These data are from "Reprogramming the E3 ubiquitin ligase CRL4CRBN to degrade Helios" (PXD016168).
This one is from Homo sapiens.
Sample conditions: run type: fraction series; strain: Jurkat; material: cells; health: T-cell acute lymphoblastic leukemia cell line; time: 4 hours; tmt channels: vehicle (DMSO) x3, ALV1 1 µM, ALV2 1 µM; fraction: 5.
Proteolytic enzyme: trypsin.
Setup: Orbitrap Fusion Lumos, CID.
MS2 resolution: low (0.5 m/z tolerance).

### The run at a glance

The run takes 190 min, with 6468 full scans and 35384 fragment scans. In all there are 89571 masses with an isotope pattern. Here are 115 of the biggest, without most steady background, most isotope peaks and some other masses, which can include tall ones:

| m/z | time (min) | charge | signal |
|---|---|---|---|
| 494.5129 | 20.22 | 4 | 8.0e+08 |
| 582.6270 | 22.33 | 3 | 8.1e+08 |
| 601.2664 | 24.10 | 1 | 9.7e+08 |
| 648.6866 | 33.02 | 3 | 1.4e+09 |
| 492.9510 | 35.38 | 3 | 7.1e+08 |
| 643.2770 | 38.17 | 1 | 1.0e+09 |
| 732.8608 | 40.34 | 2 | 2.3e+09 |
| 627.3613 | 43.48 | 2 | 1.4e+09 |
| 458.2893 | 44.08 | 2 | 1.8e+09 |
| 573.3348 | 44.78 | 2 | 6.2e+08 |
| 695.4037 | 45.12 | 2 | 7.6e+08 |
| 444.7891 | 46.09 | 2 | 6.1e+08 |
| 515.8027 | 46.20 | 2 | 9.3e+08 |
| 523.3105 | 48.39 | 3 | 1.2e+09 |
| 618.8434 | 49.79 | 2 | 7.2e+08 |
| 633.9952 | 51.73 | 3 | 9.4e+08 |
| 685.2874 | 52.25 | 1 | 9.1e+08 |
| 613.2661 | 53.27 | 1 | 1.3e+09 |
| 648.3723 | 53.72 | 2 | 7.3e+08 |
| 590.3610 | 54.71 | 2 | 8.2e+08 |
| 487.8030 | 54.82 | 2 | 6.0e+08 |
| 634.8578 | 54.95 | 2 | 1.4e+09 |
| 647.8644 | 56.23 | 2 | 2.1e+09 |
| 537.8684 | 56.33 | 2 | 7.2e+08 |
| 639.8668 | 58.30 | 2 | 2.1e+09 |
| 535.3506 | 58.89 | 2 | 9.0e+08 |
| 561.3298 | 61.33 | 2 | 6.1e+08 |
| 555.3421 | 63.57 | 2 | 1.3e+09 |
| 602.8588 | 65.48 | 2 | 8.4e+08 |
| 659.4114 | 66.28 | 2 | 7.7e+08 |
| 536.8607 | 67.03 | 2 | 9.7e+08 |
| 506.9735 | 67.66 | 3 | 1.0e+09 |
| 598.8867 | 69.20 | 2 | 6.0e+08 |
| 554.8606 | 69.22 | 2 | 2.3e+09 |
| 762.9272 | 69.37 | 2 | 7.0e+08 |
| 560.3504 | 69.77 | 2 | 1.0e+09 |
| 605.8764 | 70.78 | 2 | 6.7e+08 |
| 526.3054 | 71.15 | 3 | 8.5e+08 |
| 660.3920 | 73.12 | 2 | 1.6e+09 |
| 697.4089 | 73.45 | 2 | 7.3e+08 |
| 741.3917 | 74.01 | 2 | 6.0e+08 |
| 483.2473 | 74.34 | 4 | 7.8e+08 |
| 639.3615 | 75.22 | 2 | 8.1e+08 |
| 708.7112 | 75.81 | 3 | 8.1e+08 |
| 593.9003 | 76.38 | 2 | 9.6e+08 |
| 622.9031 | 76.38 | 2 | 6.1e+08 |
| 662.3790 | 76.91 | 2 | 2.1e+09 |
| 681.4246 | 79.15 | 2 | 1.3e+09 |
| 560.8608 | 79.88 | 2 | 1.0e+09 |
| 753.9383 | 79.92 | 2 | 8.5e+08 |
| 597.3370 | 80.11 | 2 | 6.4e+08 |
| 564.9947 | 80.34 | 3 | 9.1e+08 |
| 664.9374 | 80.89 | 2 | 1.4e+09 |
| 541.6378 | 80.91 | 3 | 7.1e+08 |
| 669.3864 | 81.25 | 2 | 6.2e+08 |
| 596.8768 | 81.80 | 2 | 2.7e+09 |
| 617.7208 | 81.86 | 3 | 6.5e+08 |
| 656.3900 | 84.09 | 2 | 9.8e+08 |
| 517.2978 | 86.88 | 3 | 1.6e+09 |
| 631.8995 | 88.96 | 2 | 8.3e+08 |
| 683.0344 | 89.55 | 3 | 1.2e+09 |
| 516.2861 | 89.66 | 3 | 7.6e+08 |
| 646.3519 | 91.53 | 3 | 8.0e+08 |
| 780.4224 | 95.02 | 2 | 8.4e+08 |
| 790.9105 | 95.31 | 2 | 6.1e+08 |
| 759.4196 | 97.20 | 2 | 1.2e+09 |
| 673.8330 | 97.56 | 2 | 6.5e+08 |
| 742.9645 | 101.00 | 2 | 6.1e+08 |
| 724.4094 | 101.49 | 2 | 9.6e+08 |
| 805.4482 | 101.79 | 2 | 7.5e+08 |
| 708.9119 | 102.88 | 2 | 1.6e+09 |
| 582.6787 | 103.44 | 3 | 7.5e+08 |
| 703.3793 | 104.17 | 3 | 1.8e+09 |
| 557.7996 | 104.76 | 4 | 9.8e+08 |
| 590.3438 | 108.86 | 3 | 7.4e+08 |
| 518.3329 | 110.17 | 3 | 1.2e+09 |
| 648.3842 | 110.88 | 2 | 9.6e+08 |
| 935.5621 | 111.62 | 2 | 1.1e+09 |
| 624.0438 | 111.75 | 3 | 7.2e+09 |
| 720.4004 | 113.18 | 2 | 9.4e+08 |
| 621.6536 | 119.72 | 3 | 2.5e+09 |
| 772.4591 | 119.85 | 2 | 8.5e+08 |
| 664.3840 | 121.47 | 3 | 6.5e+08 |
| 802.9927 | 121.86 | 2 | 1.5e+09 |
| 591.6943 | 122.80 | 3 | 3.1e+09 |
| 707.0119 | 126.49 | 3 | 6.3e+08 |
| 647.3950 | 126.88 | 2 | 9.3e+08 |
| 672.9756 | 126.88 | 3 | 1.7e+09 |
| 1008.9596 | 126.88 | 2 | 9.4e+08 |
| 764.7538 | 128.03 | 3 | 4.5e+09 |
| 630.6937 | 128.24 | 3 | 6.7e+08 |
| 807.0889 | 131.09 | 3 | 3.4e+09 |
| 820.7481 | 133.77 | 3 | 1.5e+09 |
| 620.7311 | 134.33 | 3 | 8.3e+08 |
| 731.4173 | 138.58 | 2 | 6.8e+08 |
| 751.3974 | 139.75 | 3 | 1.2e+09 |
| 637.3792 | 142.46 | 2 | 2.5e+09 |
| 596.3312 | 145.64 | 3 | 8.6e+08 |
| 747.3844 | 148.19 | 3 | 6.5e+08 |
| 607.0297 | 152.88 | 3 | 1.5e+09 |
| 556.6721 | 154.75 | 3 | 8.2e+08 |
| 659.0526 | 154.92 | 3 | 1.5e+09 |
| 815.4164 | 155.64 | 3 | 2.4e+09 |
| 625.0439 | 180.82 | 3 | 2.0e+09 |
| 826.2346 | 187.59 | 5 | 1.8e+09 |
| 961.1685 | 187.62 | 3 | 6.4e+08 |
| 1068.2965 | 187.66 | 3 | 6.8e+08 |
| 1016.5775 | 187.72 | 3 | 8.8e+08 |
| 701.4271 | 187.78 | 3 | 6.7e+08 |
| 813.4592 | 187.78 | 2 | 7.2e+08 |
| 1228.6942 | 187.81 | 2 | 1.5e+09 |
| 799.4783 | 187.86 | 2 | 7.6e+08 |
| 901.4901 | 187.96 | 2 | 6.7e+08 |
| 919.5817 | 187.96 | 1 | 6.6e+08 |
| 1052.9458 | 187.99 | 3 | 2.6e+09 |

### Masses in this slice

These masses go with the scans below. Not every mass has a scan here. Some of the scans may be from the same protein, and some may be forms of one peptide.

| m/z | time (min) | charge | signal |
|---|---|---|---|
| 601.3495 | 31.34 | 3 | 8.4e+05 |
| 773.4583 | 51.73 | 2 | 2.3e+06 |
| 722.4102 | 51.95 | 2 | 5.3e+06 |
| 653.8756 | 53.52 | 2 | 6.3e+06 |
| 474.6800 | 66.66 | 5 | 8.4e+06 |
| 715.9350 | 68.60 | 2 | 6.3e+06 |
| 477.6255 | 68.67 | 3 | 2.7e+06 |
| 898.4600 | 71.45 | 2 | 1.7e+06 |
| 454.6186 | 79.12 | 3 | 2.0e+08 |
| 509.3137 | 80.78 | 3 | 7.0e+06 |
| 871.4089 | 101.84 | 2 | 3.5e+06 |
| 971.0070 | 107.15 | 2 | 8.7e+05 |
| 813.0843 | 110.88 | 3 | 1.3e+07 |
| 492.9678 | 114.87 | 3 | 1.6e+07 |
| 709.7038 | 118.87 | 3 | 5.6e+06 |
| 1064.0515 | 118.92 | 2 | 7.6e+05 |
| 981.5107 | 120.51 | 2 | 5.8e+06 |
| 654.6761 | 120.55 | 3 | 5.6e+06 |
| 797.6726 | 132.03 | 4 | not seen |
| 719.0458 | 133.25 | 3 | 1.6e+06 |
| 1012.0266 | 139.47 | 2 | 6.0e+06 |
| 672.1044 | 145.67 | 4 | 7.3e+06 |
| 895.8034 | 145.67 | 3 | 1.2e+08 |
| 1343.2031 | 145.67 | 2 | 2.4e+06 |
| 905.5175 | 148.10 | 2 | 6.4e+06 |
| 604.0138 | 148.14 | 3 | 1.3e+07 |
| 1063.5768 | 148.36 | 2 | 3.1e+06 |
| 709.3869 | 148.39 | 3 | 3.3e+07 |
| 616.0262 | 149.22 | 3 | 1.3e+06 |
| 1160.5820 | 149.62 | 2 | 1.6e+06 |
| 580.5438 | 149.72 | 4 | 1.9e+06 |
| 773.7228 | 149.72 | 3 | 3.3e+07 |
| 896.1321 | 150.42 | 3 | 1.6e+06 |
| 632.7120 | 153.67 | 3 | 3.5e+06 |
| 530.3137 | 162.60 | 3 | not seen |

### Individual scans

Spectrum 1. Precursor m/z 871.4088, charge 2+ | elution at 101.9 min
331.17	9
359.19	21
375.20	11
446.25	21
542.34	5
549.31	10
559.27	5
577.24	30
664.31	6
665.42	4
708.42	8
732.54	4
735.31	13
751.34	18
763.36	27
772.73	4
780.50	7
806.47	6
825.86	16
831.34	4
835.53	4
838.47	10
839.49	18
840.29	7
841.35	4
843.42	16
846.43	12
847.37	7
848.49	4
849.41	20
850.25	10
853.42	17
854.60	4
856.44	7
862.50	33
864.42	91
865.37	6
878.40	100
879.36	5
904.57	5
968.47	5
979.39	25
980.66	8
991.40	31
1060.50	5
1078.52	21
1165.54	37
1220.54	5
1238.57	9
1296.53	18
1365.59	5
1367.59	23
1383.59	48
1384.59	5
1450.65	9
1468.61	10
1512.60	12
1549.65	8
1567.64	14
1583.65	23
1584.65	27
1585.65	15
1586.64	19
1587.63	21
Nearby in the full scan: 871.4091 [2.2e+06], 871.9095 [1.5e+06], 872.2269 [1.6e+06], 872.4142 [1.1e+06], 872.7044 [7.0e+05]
Peptide candidates:
1. [TMT6plex]-ESMWDLSC[Carbamidomethyl]ETVR [very high, 99%]
Source protein: Afadin- and alpha-actinin-binding protein (SSX2IP, Q9Y2D8)
Peak identities: 878.40 = b5 | 864.42 = y7 | 1383.59 = y11 | 1165.54 = y9 | 862.50 = precursor-H2O++ | 991.40 = b6 | 577.24 = b3 | 763.36 = b4 | 979.39 = y8 | 1367.59 = b9 | 359.19 = b1 | 1078.52 = b7 | 446.25 = b2 | 751.34 = y6 | 1296.53 = y10 | 1567.64 = b11 | 735.31 = a4 | 846.43 = y7-H2O | 375.20 = y3 | 1468.61 = b10 | 549.31 = a3 | 331.17 = a1 | 1238.57 = b8 | 1450.65 = b10-H2O | 1549.65 = b11-H2O | 664.31 = y5 | 865.37 = y7 13C | 559.27 = b3-H2O | 879.36 = b5 13C | 1060.50 = b7-H2O | 1220.54 = b8-H2O | 1365.59 = y11-H2O | 1384.59 = y11 13C

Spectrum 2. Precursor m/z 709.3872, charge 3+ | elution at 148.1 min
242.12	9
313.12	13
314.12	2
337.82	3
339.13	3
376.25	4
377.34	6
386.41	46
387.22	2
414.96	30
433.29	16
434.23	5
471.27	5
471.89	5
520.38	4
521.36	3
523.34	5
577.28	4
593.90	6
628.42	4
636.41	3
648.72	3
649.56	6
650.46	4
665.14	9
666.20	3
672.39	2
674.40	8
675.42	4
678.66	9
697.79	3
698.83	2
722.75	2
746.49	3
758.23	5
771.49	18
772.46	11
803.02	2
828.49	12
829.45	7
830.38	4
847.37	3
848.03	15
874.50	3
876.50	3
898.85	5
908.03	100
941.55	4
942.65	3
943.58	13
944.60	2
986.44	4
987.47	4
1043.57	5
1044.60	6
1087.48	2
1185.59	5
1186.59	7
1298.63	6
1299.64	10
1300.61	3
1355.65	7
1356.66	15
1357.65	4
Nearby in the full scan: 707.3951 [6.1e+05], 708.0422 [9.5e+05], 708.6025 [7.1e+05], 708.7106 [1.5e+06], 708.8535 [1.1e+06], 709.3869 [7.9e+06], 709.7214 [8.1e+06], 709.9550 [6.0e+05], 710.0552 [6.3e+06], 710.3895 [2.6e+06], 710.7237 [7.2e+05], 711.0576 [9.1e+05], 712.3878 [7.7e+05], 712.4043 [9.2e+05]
Peptide candidates:
1. [Acetyl]-AGAAPTTAFGQAVIGPPGSGK[TMT6plex] [very high, 99%]
Source protein: GPN-loop GTPase 2 (GPN2, Q9H9Y4)
Peak identities: 386.41 = y6++ | 414.96 = y7++ | 771.49 = y6 | 433.29 = y2 | 313.12 = b4 | 828.49 = y7 | 772.46 = y6 13C | 678.66 = b15++ | 242.12 = b3 | 674.40 = y5 | 829.45 = y7 13C | 1355.65 = b15 | 1298.63 = b14 | 471.27 = y8++ | 434.23 = y2 13C | 1185.59 = b13 | 520.38 = y3 | 675.42 = y5 13C | 577.28 = y4 | 941.55 = y8 | 376.25 = y1 | 337.82 = y5++

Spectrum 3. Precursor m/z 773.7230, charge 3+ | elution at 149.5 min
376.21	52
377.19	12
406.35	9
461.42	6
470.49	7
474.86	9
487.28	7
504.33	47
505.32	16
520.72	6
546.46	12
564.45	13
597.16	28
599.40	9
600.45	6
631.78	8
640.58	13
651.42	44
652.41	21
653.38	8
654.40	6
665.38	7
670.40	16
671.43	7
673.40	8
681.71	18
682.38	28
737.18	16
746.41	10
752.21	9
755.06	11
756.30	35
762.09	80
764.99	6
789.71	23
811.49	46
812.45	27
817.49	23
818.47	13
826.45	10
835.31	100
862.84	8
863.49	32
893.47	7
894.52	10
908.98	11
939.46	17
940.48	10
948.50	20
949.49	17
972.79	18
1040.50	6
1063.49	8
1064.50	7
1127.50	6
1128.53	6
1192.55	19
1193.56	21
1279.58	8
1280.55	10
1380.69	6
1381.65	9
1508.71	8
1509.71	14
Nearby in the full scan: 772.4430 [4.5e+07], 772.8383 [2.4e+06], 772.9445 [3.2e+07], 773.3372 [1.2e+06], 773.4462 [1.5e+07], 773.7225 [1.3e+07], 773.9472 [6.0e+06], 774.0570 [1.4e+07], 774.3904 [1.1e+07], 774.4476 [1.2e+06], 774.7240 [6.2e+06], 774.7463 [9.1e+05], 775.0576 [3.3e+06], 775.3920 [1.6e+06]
Peptide candidates:
1. [TMT6plex]-QLQAFMDESTQC[Carbamidomethyl]FQK[TMT6plex] [very high, 99%]
Source protein: Kinetochore-associated protein DSN1 homolog (DSN1, Q9H410)
Peak identities: 835.31 = b12++ | 376.21 = y1 | 504.33 = y2 | 811.49 = y4 | 651.42 = y3 | 597.16 = b8++ | 812.45 = y4 13C | 817.49 = b5 | 948.50 = b6 | 1192.55 = b8 | 939.46 = y5 | 505.32 = y2 13C | 670.40 = b4 | 818.47 = b5 13C | 564.45 = y7++ | 640.58 = b9++ | 377.19 = y1 13C | 755.06 = b11++ | 940.48 = y5 13C | 599.40 = b3 | 406.35 = y4++ | 752.21 = y10++ | 474.86 = b6++ | 1063.49 = b7 | 1508.71 = b11 | 1279.58 = b9 | 470.49 = y5++ | 1064.50 = b7 13C | 671.43 = b4 13C | 487.28 = y2-NH3 | 1127.50 = y7 | 1380.69 = b10 | 520.72 = y6++ | 1040.50 = y6

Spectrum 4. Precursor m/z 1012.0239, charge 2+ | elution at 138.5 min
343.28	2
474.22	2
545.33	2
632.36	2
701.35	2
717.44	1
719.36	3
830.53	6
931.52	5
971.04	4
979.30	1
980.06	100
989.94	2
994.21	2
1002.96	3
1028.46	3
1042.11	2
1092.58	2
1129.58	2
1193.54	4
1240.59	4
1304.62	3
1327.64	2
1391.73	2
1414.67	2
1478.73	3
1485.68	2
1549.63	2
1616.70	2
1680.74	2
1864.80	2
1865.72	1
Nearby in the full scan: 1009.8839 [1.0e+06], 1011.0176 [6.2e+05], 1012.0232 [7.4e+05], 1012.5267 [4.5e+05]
Peptide candidates:
1. [TMT6plex]-IMASSPDM[Oxidation]DLATVSALR [very high, 99%]
Source protein: Pyrroline-5-carboxylate reductase 1, mitochondrial (PYCR1, P32322)
Peak identities: 830.53 = y8 | 931.52 = b7 | 1193.54 = b9 | 1304.62 = y12 | 719.36 = b5 | 1002.96 = precursor-H2O++ | 1680.74 = y16 | 1092.58 = y10 | 632.36 = b4 | 1391.73 = y13 | 474.22 = b2 | 343.28 = b1 | 701.35 = b5-H2O | 717.44 = y7

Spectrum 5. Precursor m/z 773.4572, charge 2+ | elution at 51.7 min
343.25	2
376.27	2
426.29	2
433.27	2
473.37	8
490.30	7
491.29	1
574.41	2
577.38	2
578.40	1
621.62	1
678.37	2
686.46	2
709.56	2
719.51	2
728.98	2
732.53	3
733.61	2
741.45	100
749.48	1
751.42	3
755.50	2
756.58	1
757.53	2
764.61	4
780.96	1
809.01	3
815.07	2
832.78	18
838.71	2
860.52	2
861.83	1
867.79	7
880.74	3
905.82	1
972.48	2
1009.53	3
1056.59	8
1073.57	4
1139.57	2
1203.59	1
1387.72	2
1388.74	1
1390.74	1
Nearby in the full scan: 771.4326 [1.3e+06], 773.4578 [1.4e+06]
Peptide candidates:
1. [TMT6plex]-LM[Oxidation]PVSAQTPK[TMT6plex] [very high, 99%]
Source protein: M-phase phosphoprotein 8 (MPHOSPH8, Q99549)
Peak identities: 473.37 = y2 | 490.30 = b2 | 1073.57 = b8 | 764.61 = precursor-H2O++ | 343.25 = b1 | 860.52 = y6 | 574.41 = y3 | 376.27 = y1 | 686.46 = b4 | 491.29 = b2 13C

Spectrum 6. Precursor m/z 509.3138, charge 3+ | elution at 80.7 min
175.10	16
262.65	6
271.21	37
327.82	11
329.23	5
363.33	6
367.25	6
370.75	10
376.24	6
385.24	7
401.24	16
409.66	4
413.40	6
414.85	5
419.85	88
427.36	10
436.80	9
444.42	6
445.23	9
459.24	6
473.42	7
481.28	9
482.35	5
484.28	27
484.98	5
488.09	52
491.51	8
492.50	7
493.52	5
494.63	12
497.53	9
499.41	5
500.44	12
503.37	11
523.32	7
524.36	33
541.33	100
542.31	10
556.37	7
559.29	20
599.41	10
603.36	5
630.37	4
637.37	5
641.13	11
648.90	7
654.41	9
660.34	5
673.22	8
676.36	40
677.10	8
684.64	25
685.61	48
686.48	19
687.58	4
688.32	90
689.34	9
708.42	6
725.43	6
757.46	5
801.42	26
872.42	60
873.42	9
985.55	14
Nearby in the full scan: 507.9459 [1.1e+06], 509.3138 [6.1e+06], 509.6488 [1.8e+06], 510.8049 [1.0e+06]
Peptide candidates:
1. [TMT6plex]-VTEEIAIPLRR [very high, 99%]
Source protein: ATPase family AAA domain-containing protein 5 (ATAD5, Q96QE3)
Peak identities: 541.33 = y4 | 688.32 = b4 | 419.85 = y7++ | 872.42 = b6 | 676.36 = b10++ | 271.21 = y4++ | 484.28 = y8++ or b7-H2O++ | 801.42 = b5 | 559.29 = b3 | 175.10 = y1 | 401.24 = b5++ | 985.55 = b7 | 503.37 = precursor-H2O+++ | 327.82 = y5++ | 599.41 = y10++ | 542.31 = y4 13C | 436.80 = b6++ | 689.34 = b4 13C | 654.41 = y5 | 873.42 = b6 13C | 523.32 = y4-H2O | 708.42 = y6-NH3 | 725.43 = y6 | 363.33 = y6++ | 637.37 = y5-NH3 | 660.34 = a4 | 329.23 = b1

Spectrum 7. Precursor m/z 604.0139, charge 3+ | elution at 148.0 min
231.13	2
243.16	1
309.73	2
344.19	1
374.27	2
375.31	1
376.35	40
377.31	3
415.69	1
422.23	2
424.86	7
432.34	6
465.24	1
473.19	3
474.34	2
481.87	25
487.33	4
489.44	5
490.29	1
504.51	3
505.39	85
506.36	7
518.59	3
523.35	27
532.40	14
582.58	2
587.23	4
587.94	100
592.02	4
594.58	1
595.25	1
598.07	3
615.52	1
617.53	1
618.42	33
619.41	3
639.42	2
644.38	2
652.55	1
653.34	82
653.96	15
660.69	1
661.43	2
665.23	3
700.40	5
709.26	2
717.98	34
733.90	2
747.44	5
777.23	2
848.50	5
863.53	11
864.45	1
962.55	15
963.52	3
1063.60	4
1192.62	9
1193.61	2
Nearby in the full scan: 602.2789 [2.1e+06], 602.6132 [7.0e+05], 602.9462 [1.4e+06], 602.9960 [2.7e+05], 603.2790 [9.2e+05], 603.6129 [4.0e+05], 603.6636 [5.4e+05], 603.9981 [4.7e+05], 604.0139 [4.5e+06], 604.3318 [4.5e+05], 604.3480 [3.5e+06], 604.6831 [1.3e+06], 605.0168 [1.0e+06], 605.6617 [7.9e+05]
Peptide candidates:
1. [TMT6plex]-EVELYVTEIEK[TMT6plex] [very high, 99%]
Source protein: Proteasome subunit alpha-type 8 (PSMA8, Q8TAA3)
Peak identities: 587.94 = b8-H2O++ | 505.39 = y2 | 653.34 = b9++ | 376.35 = y1 | 717.98 = b10++ | 618.42 = y3 | 523.35 = b7-H2O++ | 481.87 = b6++ | 962.55 = b6 | 532.40 = b7++ | 863.53 = b5 | 1192.62 = b8 | 424.86 = y5++ | 506.36 = y2 13C | 432.34 = b5++ | 848.50 = y5 | 747.44 = y4 | 700.40 = b4 | 587.23 = b3 | 487.33 = y2-H2O | 1063.60 = b7 | 963.52 = b6 13C | 377.31 = y1 13C | 598.07 = precursor-H2O+++ | 619.41 = y3 13C | 309.73 = y3++ | 1193.61 = b8 13C | 864.45 = b5 13C

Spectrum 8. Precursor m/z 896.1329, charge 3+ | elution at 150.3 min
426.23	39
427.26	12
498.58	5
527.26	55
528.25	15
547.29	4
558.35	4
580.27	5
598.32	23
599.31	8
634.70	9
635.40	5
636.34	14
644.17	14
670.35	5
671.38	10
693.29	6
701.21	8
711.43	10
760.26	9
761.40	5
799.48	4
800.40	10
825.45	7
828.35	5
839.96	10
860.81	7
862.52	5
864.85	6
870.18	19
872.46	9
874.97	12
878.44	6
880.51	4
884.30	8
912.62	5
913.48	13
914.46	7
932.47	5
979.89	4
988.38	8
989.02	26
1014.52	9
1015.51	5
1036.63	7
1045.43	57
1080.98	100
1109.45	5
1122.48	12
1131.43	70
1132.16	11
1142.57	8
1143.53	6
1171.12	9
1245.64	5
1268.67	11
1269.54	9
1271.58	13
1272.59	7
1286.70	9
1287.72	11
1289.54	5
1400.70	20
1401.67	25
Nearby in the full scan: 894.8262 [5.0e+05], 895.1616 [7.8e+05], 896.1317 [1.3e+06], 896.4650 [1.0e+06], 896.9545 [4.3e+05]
Peptide candidates:
1. [TMT6plex]-Q[Deamidated]QAIELTQEEPYSDIIATPGPR [moderate, 75%]
2. [TMT6plex]-QQ[Deamidated]AIELTQEEPYSDIIATPGPR [very low, 20%]
Localization is not certain.
Source protein: Double-strand-break repair protein rad21 homolog (RAD21, O60216)
Peak identities (first sequence): 1080.98 = b17++ | 1131.43 = b18++ | 1045.43 = b16++ | 527.26 = y5 | 426.23 = y4 | 598.32 = y6 | 1400.70 = b10 | 528.25 = y5 13C | 644.17 = y12++ | 636.34 = b9++ | 913.48 = b6 | 1271.58 = b9 | 427.26 = y4 13C | 1268.67 = y12-H2O | 800.40 = b5 | 671.38 = b4 | 711.43 = y7 | 1286.70 = y12 | 1014.52 = b7 | 1269.54 = y12-H2O 13C | 599.31 = y6 13C | 988.38 = b15++ | 1142.57 = b8 | 1272.59 = b9 13C | 914.46 = b6 13C | 1143.53 = b8 13C | 878.44 = y16-H2O++ | 580.27 = y6-H2O | 1015.51 = b7 13C | 558.35 = b3

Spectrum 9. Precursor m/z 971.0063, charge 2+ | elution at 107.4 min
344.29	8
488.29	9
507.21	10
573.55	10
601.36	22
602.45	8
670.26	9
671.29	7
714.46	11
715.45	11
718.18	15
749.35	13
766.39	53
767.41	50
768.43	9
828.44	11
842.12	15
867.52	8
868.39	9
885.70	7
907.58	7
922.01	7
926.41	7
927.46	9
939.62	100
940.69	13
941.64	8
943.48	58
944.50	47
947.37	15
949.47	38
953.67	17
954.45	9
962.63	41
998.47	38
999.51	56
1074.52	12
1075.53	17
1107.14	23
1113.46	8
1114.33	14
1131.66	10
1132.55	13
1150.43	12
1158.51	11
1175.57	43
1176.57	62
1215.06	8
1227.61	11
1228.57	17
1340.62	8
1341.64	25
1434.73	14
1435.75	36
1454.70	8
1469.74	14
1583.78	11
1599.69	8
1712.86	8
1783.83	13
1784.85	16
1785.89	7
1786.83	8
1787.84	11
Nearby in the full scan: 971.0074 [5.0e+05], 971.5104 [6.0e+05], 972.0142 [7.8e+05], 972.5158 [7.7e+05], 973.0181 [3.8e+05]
Peptide candidates:
1. [TMT6plex]-SGNLLNDMTPPVNPSR [high, 90%]
Source protein: Calnexin (CANX, P27824)
Peak identities: 943.48 = b7 | 766.39 = y7 | 1175.57 = b9 | 998.47 = y9 | 1341.64 = a11 | 601.36 = b4 | 749.35 = y7-NH3 | 1074.52 = b8 | 1158.51 = b9-NH3 | 1227.61 = y11 | 828.44 = b6 | 714.46 = b5 | 488.29 = b3 | 867.52 = y8 | 1340.62 = y12 | 602.45 = b4 13C | 1113.46 = y10 | 926.41 = b7-NH3

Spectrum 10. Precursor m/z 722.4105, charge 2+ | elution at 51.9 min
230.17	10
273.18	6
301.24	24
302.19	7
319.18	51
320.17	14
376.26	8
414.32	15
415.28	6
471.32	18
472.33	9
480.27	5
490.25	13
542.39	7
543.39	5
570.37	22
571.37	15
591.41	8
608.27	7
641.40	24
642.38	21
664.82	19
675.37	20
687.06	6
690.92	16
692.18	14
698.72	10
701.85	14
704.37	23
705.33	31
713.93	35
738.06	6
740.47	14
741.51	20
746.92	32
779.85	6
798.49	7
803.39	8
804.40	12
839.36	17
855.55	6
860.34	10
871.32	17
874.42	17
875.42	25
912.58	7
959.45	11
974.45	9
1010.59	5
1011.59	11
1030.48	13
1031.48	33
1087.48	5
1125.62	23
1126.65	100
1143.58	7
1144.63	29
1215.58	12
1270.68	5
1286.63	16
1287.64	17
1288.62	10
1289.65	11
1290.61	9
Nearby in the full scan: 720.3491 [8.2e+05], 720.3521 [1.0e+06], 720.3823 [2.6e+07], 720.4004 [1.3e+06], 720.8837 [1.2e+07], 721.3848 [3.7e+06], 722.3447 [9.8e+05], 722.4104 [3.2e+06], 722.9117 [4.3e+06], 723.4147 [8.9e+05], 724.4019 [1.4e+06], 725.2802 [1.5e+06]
Peptide candidates:
1. [TMT6plex]-ALGVAVGGGVDGSR [very high, 99%]
Source protein: Syntaxin-18 (STX18, Q9P2W9)
Peak identities: 319.18 = y3 | 641.40 = b5 | 301.24 = b1 | 704.37 = y8 | 1125.62 = b11 | 570.37 = b4 | 471.32 = b3 | 874.42 = y10 | 414.32 = b2 | 740.47 = b6 | 1030.48 = y12 | 803.39 = y9 | 1143.58 = y13 | 542.39 = a4 | 273.18 = a1 | 1010.59 = b10

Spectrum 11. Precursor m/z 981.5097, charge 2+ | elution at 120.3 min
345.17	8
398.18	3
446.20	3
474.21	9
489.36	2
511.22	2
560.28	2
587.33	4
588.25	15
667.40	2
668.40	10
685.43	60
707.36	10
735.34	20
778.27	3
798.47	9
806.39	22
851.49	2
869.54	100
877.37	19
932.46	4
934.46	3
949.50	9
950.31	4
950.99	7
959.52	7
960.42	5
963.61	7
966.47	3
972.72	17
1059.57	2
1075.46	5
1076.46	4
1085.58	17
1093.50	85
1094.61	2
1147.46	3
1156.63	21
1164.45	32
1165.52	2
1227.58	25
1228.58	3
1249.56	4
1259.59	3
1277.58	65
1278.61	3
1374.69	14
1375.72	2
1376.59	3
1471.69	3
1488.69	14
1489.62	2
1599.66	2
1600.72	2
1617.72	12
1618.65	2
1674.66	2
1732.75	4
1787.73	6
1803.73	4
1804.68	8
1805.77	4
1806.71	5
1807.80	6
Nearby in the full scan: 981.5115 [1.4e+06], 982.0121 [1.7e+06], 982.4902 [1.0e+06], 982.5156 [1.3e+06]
Peptide candidates:
1. [TMT6plex]-DENFAATDAIPSNVLR [very high, 99%]
Source protein: M-phase phosphoprotein 8 (MPHOSPH8, Q99549)
Peak identities: 869.54 = y8 | 1093.50 = b8 | 1277.58 = b10 | 685.43 = y6 | 1164.45 = b9 | 1227.58 = y12 | 806.39 = b5 | 1156.63 = y11 | 735.34 = b4 | 877.37 = b6 | 972.72 = precursor-H2O++ | 1085.58 = y10 | 588.25 = b3 or y5 | 1488.69 = y14 | 1374.69 = y13 or b11 | 1617.72 = y15 | 668.40 = y6-NH3 | 707.36 = a4 | 474.21 = b2 | 798.47 = y7 | 345.17 = b1 | 1787.73 = b15 | 1075.46 = b8-H2O | 1249.56 = a10 | 778.27 = a5 | 446.20 = a2 | 1278.61 = b10 13C | 1228.58 = y12 13C | 1259.59 = b10-H2O | 1471.69 = y14-NH3 | 966.47 = y9-H2O | 1147.46 = b9-NH3 | 1674.66 = b14 | 1165.52 = b9 13C | 1094.61 = b8 13C | 667.40 = y6-H2O | 851.49 = y8-H2O | 1618.65 = y15 13C | 1489.62 = y14 13C | 560.28 = a3

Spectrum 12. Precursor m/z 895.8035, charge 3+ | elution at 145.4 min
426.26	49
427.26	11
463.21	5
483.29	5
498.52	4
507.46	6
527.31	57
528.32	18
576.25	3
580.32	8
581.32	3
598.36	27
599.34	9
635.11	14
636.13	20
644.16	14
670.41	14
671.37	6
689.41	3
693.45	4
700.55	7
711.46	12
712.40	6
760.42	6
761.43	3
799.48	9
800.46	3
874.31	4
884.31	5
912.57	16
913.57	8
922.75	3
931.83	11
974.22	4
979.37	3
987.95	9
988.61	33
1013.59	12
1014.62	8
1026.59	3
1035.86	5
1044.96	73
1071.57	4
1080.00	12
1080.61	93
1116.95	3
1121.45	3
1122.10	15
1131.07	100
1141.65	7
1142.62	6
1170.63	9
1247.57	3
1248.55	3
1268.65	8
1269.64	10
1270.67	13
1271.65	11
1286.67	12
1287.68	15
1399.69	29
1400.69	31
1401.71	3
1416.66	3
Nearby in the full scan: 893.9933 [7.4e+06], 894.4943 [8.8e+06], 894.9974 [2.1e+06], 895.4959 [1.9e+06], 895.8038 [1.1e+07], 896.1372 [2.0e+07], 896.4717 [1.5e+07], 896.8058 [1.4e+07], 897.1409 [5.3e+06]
Peptide candidates:
1. [TMT6plex]-QQAIELTQEEPYSDIIATPGPR [very high, 99%]
Source protein: Double-strand-break repair protein rad21 homolog (RAD21, O60216)
Peak identities: 1131.07 = b18++ | 1044.96 = b16++ | 527.31 = y5 | 426.26 = y4 | 1400.69 = b10 13C | 1399.69 = b10 | 598.36 = y6 | 528.32 = y5 13C | 912.57 = b6 | 670.41 = b4 | 644.16 = y12++ | 1270.67 = b9 | 1013.59 = b7 | 1080.00 = b17++ | 711.46 = y7 | 1286.67 = y12 | 427.26 = y4 13C | 1271.65 = b9 13C | 931.83 = b14++ | 1269.64 = y12-NH3 | 599.34 = y6 13C | 987.95 = b15++ | 799.48 = b5 | 913.57 = b6 13C | 580.32 = y6-H2O | 1268.65 = y12-H2O | 1014.62 = b7 13C | 1141.65 = b8 | 712.40 = y7 13C | 671.37 = b4 13C | 1142.62 = b8 13C | 693.45 = y7-H2O | 800.46 = b5 13C | 1026.59 = y10

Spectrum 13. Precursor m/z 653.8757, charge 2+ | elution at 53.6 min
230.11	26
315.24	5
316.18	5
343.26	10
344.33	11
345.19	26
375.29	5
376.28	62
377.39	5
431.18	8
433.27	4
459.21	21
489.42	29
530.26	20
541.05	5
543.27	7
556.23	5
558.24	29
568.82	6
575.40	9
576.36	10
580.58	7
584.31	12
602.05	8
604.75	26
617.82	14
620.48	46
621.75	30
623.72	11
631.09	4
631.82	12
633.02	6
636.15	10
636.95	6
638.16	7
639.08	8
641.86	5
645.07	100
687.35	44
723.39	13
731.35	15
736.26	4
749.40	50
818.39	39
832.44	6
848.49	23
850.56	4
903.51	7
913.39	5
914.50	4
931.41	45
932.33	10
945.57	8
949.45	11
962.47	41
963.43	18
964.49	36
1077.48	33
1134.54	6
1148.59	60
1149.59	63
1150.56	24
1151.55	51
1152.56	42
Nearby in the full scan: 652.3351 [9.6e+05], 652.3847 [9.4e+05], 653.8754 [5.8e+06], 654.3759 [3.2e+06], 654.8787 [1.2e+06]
Peptide candidates:
1. [TMT6plex]-DNVEMIK[TMT6plex] [very high, 99%]
Source protein: 85/88 kDa calcium-independent phospholipase A2 (PLA2G6, O60733) (or a close relative)
Peak identities: 645.07 = precursor-H2O++ | 376.28 = y1 | 749.40 = y4 | 620.48 = y3 | 931.41 = b6 | 687.35 = b4 | 962.47 = y6 | 818.39 = b5 | 489.42 = y2 | 558.24 = b3 | 345.19 = b1 | 848.49 = y5 | 459.21 = b2 | 530.26 = a3 | 963.43 = y6 13C | 731.35 = y4-H2O | 932.33 = b6 13C | 431.18 = a2 | 945.57 = y6-NH3 | 903.51 = a6 | 377.39 = y1 13C | 913.39 = b6-H2O | 375.29 = y4++

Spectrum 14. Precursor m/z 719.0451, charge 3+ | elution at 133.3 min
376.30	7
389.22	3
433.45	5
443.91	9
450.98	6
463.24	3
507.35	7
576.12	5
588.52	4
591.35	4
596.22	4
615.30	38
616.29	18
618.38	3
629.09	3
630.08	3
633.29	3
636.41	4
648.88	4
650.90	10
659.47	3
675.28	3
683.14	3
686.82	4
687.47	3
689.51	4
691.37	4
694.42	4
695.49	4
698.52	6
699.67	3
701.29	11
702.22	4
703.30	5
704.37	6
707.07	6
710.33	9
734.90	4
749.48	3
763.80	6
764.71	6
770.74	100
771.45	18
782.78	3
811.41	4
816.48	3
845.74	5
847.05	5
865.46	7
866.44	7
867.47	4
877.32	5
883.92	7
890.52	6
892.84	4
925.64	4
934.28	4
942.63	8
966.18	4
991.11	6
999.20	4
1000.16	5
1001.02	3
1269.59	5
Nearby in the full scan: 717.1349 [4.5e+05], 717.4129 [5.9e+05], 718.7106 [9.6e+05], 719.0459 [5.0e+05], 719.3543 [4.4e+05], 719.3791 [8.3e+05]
Peptide candidates:
1. [TMT6plex]-GWYIQYIDRDPETIR picked at isotope +1 [very high, 98%]
Source protein: DNA/RNA-binding protein KIN17 (KIN, O60870)
Peak identities: 770.74 = b10++ | 615.30 = y5 | 616.29 = y5 13C | 443.91 = y7++ | 636.41 = b3 | 389.22 = y3 | 749.48 = b4

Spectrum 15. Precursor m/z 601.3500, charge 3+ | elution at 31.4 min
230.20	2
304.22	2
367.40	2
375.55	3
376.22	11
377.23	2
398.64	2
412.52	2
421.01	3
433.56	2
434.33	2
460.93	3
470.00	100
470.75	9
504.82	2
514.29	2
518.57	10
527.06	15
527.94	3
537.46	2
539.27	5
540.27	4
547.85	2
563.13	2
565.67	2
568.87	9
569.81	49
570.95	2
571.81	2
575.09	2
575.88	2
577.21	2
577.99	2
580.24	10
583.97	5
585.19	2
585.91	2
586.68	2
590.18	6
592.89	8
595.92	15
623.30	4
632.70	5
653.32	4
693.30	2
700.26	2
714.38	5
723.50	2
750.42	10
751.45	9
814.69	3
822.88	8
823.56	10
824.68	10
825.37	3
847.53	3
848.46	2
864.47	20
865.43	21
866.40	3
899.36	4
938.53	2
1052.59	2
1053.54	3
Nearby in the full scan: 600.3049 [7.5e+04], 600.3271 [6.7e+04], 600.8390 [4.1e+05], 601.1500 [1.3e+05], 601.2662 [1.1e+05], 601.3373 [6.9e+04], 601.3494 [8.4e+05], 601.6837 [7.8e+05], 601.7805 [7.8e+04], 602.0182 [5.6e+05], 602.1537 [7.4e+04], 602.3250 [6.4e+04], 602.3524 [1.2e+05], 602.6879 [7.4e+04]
Peptide candidates:
1. [TMT6plex]-QRPVIDNPNYK[TMT6plex] [very high, 99%]
Source protein: Calnexin (CANX, P27824)
Peak identities: 470.00 = b6++ | 864.47 = y5 | 527.06 = b7++ | 376.22 = y1 | 823.56 = b5 | 750.42 = y4 | 539.27 = y2 | 623.30 = b9-H2O++ | 653.32 = y3 | 377.23 = y1 13C | 1052.59 = b7 | 938.53 = b6

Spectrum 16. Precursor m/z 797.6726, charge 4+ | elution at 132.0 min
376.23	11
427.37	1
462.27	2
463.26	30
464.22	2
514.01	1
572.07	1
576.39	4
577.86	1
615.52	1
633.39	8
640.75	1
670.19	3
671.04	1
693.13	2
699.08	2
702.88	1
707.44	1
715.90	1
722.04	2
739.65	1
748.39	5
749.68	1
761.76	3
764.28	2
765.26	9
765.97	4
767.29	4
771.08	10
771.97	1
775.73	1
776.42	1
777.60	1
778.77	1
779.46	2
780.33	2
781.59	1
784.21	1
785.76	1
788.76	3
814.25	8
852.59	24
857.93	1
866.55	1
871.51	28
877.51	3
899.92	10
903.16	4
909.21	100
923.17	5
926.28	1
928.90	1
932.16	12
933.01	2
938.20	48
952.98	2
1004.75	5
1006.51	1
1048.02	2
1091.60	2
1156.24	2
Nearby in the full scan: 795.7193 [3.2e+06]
Peptide candidates:
1. [TMT6plex]-LPSSTRPHWLEPTIYSSEEDGLSK[TMT6plex] [very high, 99%]
Source protein: Autophagy-related protein 2 homolog B (ATG2B, Q96BY7)
Peak identities: 909.21 = b22+++ | 938.20 = b23+++ | 463.26 = y2 | 871.51 = b6 | 852.59 = b20+++ | 376.23 = y1 | 771.08 = b18+++ or y12-NH3++ | 814.25 = b19+++ | 633.39 = y4 | 748.39 = y5 | 923.17 = b14++ | 1004.75 = b15++ | 576.39 = y3 | 877.51 = y6 | 464.22 = y2 13C

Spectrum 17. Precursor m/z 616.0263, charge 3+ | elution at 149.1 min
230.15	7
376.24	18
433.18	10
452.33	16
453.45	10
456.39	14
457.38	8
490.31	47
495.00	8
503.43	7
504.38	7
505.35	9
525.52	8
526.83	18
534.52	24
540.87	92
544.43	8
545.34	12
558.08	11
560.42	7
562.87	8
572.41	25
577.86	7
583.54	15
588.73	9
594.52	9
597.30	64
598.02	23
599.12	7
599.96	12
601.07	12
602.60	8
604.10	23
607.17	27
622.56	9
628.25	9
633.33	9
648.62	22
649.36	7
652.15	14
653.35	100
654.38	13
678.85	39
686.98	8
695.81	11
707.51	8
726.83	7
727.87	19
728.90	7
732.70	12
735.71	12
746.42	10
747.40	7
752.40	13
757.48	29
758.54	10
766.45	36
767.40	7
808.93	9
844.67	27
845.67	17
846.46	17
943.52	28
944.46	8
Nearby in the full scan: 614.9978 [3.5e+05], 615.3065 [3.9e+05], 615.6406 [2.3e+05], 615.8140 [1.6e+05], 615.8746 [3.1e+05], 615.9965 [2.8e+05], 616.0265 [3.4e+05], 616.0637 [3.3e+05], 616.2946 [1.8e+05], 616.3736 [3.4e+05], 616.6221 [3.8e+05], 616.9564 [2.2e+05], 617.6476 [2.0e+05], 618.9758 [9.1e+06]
Peptide candidates:
1. [TMT6plex]-EVSLVWHLYGGK[TMT6plex] [very high, 99%]
Source protein: Autophagy-related protein 2 homolog B (ATG2B, Q96BY7)
Peak identities: 653.35 = y4 | 540.87 = b7++ | 597.30 = b8++ | 490.31 = y3 | 678.85 = b9++ | 766.45 = y5 | 757.48 = b5 | 943.52 = b6 | 376.24 = y1 | 452.33 = y6++ | 654.38 = y4 13C | 545.34 = b3 or y7++ | 758.54 = b5 13C | 433.18 = y2 | 707.51 = b10++ | 944.46 = b6 13C | 726.83 = b11-H2O++ | 767.40 = y5 13C

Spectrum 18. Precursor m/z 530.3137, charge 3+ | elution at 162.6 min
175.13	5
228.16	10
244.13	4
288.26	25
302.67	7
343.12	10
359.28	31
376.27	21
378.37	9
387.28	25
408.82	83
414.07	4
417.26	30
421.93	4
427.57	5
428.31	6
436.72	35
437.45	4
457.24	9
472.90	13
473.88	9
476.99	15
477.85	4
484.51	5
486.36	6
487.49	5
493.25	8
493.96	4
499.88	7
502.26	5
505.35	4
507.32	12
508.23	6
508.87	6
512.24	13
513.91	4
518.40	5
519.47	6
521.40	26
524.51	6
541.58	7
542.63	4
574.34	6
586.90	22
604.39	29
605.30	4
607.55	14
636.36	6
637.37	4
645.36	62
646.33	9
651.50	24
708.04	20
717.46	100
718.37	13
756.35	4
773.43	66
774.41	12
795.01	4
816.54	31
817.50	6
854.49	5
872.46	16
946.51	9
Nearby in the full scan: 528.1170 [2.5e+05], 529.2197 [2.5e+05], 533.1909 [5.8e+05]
Peptide candidates:
1. [TMT6plex]-QVFIVQDLEIR [very high, 99%]
Source protein: Autophagy-related protein 2 homolog B (ATG2B, Q96BY7)
Peak identities: 717.46 = b4 | 408.82 = b5++ | 773.43 = y6 | 645.36 = y5 | 436.72 = y7++ | 816.54 = b5 | 359.28 = b4++ | 417.26 = y3 | 604.39 = b3 | 521.40 = b7-H2O++ | 387.28 = y6++ | 288.26 = y2 | 651.50 = b9++ | 586.90 = b8++ | 708.04 = b10++ | 872.46 = y7 | 607.55 = y10-H2O++ | 718.37 = b4 13C | 472.90 = b6++ | 512.24 = y4-H2O | 774.41 = y6 13C | 378.37 = y6-H2O++ | 646.33 = y5 13C | 457.24 = b2 | 493.25 = y8++ | 817.50 = b5 13C | 854.49 = y7-H2O | 175.13 = y1 | 605.30 = b3 13C | 756.35 = y6-NH3

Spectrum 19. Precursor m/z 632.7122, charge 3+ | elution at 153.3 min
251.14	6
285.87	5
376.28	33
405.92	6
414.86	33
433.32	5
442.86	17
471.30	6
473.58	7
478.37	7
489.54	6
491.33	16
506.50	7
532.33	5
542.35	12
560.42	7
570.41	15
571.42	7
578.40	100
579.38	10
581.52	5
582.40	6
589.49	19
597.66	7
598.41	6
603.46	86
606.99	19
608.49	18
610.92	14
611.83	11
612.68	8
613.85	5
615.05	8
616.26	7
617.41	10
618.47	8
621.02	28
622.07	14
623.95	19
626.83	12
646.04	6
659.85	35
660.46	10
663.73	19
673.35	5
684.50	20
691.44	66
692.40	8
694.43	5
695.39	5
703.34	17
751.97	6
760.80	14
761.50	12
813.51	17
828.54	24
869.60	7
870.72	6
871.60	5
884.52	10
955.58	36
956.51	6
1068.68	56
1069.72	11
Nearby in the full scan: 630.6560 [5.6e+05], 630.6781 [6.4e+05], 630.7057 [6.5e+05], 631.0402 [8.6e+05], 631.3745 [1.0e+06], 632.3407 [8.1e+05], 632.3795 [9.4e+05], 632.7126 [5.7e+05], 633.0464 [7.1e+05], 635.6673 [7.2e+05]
Peptide candidates:
1. [TMT6plex]-IILDEAALHLSDK[TMT6plex] [very high, 99%]
Source protein: Autophagy-related protein 2 homolog B (ATG2B, Q96BY7)
Peak identities: 578.40 = y3 | 603.46 = b9++ | 691.44 = y4 | 1068.68 = b8 | 955.58 = b7 | 659.85 = b10++ | 414.86 = y5++ | 376.28 = y1 | 828.54 = y5 | 684.50 = b4 | 606.99 = y9++ | 442.86 = b6++ | 813.51 = b5 | 703.34 = b11++ | 491.33 = y2 | 760.80 = b12++ | 626.83 = precursor-H2O+++ | 542.35 = y8++ | 1069.72 = b8 13C | 579.38 = y3 13C | 884.52 = b6 | 692.40 = y4 13C | 560.42 = y3-H2O | 478.37 = b7++ | 956.51 = b7 13C | 751.97 = b12-H2O++ | 471.30 = y6++ | 694.43 = b11-H2O++ | 673.35 = y4-H2O

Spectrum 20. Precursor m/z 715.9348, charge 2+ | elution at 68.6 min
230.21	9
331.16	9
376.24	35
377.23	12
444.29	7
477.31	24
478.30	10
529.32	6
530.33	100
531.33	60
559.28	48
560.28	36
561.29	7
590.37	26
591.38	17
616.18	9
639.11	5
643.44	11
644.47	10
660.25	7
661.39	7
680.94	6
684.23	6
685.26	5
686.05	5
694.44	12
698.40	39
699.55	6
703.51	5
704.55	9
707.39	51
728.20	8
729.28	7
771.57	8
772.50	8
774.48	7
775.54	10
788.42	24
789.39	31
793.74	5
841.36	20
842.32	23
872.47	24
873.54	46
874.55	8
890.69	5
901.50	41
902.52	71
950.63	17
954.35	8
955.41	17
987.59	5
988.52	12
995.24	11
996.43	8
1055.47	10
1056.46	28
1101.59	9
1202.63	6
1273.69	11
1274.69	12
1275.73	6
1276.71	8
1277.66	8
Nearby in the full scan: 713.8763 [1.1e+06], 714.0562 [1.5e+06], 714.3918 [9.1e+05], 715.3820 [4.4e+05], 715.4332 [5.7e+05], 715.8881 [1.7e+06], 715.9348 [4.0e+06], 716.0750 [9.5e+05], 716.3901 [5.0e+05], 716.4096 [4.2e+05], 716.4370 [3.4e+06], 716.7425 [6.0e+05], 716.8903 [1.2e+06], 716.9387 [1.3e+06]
Peptide candidates:
1. [TMT6plex]-TLDTGAIPGK[TMT6plex] [very high, 99%]
Source protein: ATPase family AAA domain-containing protein 5 (ATAD5, Q96QE3)
Peak identities: 530.33 = y3 | 707.39 = precursor-H2O++ | 559.28 = b3 | 901.50 = b7 | 376.24 = y1 | 872.47 = y7 | 788.42 = b6 | 377.23 = y1 13C | 643.44 = y4 | 1055.47 = b9 | 331.16 = b1 | 771.57 = y6 | 444.29 = b2 | 660.25 = b4 | 987.59 = y8

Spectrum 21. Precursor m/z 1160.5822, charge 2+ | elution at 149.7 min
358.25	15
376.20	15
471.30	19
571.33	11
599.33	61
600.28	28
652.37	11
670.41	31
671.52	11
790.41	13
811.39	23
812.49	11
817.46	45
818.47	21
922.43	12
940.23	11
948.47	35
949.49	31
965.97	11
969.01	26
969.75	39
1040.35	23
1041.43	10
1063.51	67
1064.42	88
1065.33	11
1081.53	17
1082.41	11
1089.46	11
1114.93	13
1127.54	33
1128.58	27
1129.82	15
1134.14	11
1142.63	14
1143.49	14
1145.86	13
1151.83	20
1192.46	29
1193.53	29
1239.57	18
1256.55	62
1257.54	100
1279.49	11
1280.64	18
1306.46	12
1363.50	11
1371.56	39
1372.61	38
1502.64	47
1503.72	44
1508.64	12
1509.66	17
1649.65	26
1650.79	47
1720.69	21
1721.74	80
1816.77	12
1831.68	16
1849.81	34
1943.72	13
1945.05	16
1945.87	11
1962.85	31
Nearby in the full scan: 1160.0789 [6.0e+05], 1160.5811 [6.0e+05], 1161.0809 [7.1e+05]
Peptide candidates:
1. [TMT6plex]-QLQAFMDESTQC[Carbamidomethyl]FQK[TMT6plex] picked at isotope +1 [high, 95%]
Source protein: Kinetochore-associated protein DSN1 homolog (DSN1, Q9H410)
Peak identities: 1063.51 = b7 | 1256.55 = y8 | 599.33 = b3 | 1650.79 = b12-H2O | 1502.64 = y10 | 817.46 = b5 | 1503.72 = y10 13C | 1371.56 = y9 | 1372.61 = y9 13C | 948.47 = b6 | 1127.54 = y7 | 670.41 = b4 | 1192.46 = b8 | 600.28 = b3 13C | 1128.58 = y7 13C | 1649.65 = y11 | 811.39 = y4 | 1040.35 = y6 | 1720.69 = y12 | 818.47 = b5 13C | 471.30 = b2 | 1239.57 = y8-NH3 | 1831.68 = y13-NH3 | 358.25 = b1 or y1-H2O | 376.20 = y1 | 1943.72 = b14 | 1508.64 = b11 | 922.43 = y5-NH3 | 571.33 = a3 | 1279.49 = b9 | 671.52 = b4 13C | 652.37 = b4-H2O | 812.49 = y4 13C | 1363.50 = b10-NH3 | 1041.43 = y6 13C

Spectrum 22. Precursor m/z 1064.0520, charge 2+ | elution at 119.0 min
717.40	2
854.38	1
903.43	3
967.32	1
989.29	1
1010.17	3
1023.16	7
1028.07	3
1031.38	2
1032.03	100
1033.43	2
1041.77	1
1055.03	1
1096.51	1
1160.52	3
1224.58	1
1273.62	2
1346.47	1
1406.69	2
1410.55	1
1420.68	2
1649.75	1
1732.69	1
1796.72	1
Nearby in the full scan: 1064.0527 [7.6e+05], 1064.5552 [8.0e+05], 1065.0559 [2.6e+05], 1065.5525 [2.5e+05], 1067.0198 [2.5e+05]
Peptide candidates:
1. [TMT6plex]-TM[Oxidation]TQFLEQGEATLSVAR [high, 90%]
Source protein: Oxaloacetate tautomerase FAHD2B, mitochondrial (FAHD2B, Q6P2I3) (or a close relative)
Peak identities: 1160.52 = y11 | 903.43 = y9 | 717.40 = y7 | 1273.62 = y12 | 1096.51 = b7 | 1224.58 = b8 | 854.38 = b5

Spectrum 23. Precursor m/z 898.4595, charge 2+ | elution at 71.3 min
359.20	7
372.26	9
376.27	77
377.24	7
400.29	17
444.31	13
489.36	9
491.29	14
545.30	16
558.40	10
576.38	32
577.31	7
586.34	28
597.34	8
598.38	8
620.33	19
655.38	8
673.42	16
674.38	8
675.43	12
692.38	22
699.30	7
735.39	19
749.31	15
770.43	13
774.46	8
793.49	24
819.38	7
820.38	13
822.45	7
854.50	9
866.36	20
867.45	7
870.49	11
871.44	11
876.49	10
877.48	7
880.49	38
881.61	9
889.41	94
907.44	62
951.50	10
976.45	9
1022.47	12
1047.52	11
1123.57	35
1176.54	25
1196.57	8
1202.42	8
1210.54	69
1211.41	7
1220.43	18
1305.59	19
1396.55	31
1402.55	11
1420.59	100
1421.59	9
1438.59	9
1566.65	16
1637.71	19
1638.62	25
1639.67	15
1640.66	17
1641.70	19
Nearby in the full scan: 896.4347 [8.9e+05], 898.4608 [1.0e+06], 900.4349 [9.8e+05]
Peptide candidates:
1. [TMT6plex]-GLWSTDSAEEDK[TMT6plex] [very high, 99%]
Source protein: M-phase phosphoprotein 8 (MPHOSPH8, Q99549)
Peak identities: 1420.59 = b11 | 376.27 = y1 | 1210.54 = y9 | 907.44 = y6 | 1123.57 = y8 | 1396.55 = y10 | 586.34 = b3 | 1176.54 = b9 | 1305.59 = b10 | 620.33 = y3 | 400.29 = b2 | 673.42 = b4 | 749.31 = y4 | 491.29 = y2 | 820.38 = y5 | 1022.47 = y7 | 1047.52 = b8 | 871.44 = b6-H2O | 1402.55 = b11-H2O | 558.40 = a3 | 1421.59 = b11 13C | 976.45 = b7 | 372.26 = a2 | 655.38 = b4-H2O | 774.46 = b5 | 674.38 = b4 13C | 699.30 = y10++ | 359.20 = y1-NH3 | 377.24 = y1 13C | 1211.41 = y9 13C

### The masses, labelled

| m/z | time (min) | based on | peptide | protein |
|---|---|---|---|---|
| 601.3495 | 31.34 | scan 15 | [TMT6plex]-QRPVIDNPNYK[TMT6plex] | CANX |
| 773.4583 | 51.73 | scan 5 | [TMT6plex]-LM[Oxidation]PVSAQTPK[TMT6plex] | MPHOSPH8 |
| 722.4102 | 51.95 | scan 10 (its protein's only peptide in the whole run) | [TMT6plex]-ALGVAVGGGVDGSR | STX18 (rests on one peptide) |
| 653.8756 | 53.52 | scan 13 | [TMT6plex]-DNVEMIK[TMT6plex] | PLA2G6 (or a close relative) |
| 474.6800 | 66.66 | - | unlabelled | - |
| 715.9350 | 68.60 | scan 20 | [TMT6plex]-TLDTGAIPGK[TMT6plex] | ATAD5 |
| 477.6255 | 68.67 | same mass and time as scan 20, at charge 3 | [TMT6plex]-TLDTGAIPGK[TMT6plex] | ATAD5 |
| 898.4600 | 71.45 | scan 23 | [TMT6plex]-GLWSTDSAEEDK[TMT6plex] | MPHOSPH8 |
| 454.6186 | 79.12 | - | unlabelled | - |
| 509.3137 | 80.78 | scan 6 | [TMT6plex]-VTEEIAIPLRR | ATAD5 |
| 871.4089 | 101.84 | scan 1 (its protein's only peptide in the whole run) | [TMT6plex]-ESMWDLSC[Carbamidomethyl]ETVR | SSX2IP (rests on one peptide) |
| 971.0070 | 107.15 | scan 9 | [TMT6plex]-SGNLLNDMTPPVNPSR | CANX |
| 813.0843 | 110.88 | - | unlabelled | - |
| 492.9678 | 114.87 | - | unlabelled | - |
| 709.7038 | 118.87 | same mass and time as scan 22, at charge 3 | [TMT6plex]-TM[Oxidation]TQFLEQGEATLSVAR | FAHD2B (or a close relative) |
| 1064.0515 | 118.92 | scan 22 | [TMT6plex]-TM[Oxidation]TQFLEQGEATLSVAR | FAHD2B (or a close relative) |
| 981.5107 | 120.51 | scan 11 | [TMT6plex]-DENFAATDAIPSNVLR | MPHOSPH8 |
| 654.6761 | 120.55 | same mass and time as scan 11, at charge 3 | [TMT6plex]-DENFAATDAIPSNVLR | MPHOSPH8 |
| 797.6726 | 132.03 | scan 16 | [TMT6plex]-LPSSTRPHWLEPTIYSSEEDGLSK[TMT6plex] | ATG2B |
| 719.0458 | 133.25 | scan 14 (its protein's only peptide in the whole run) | [TMT6plex]-GWYIQYIDRDPETIR picked at isotope +1 | KIN (rests on one peptide) |
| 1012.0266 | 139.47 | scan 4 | [TMT6plex]-IMASSPDM[Oxidation]DLATVSALR | PYCR1 |
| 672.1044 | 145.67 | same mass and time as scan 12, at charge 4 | [TMT6plex]-QQAIELTQEEPYSDIIATPGPR | RAD21 |
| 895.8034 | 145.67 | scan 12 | [TMT6plex]-QQAIELTQEEPYSDIIATPGPR | RAD21 |
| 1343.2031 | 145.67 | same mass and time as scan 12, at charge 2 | [TMT6plex]-QQAIELTQEEPYSDIIATPGPR | RAD21 |
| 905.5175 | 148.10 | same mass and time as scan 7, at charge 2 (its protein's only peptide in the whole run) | [TMT6plex]-EVELYVTEIEK[TMT6plex] | PSMA8 (rests on one peptide) |
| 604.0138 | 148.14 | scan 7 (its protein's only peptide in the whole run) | [TMT6plex]-EVELYVTEIEK[TMT6plex] | PSMA8 (rests on one peptide) |
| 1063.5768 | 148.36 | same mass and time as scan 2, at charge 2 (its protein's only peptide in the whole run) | [Acetyl]-AGAAPTTAFGQAVIGPPGSGK[TMT6plex] | GPN2 (rests on one peptide) |
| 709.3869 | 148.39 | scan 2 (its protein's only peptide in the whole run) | [Acetyl]-AGAAPTTAFGQAVIGPPGSGK[TMT6plex] | GPN2 (rests on one peptide) |
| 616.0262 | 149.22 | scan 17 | [TMT6plex]-EVSLVWHLYGGK[TMT6plex] | ATG2B |
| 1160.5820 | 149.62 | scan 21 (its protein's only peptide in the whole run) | [TMT6plex]-QLQAFMDESTQC[Carbamidomethyl]FQK[TMT6plex] picked at isotope +1 | DSN1 (rests on one peptide) |
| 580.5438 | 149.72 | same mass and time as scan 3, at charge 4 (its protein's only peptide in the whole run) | [TMT6plex]-QLQAFMDESTQC[Carbamidomethyl]FQK[TMT6plex] | DSN1 (rests on one peptide) |
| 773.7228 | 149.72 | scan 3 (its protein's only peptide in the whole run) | [TMT6plex]-QLQAFMDESTQC[Carbamidomethyl]FQK[TMT6plex] | DSN1 (rests on one peptide) |
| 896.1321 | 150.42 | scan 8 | [TMT6plex]-Q[Deamidated]QAIELTQEEPYSDIIATPGPR (site uncertain) | RAD21 |
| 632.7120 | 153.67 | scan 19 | [TMT6plex]-IILDEAALHLSDK[TMT6plex] | ATG2B |
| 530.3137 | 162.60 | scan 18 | [TMT6plex]-QVFIVQDLEIR | ATG2B |

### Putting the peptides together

- Scans 5, 11 and 23: 3 peptides of M-phase phosphoprotein 8 (MPHOSPH8, Q99549). These scans cover residues 378-387, 397-408 and 556-571 of its 860 residues.
- Scans 6 and 20: 2 peptides of ATPase family AAA domain-containing protein 5 (ATAD5, Q96QE3). These scans cover residues 485-494 and 720-730 of its 1844 residues.
- Scans 9 and 15: 2 peptides of Calnexin (CANX, P27824). These scans cover residues 259-274 and 370-380 of its 592 residues.
- Scans 16, 17, 18 and 19: 4 peptides of Autophagy-related protein 2 homolog B (ATG2B, Q96BY7). These scans cover residues 1134-1157, 1282-1294, 1552-1563 and 1641-1651 of its 2078 residues.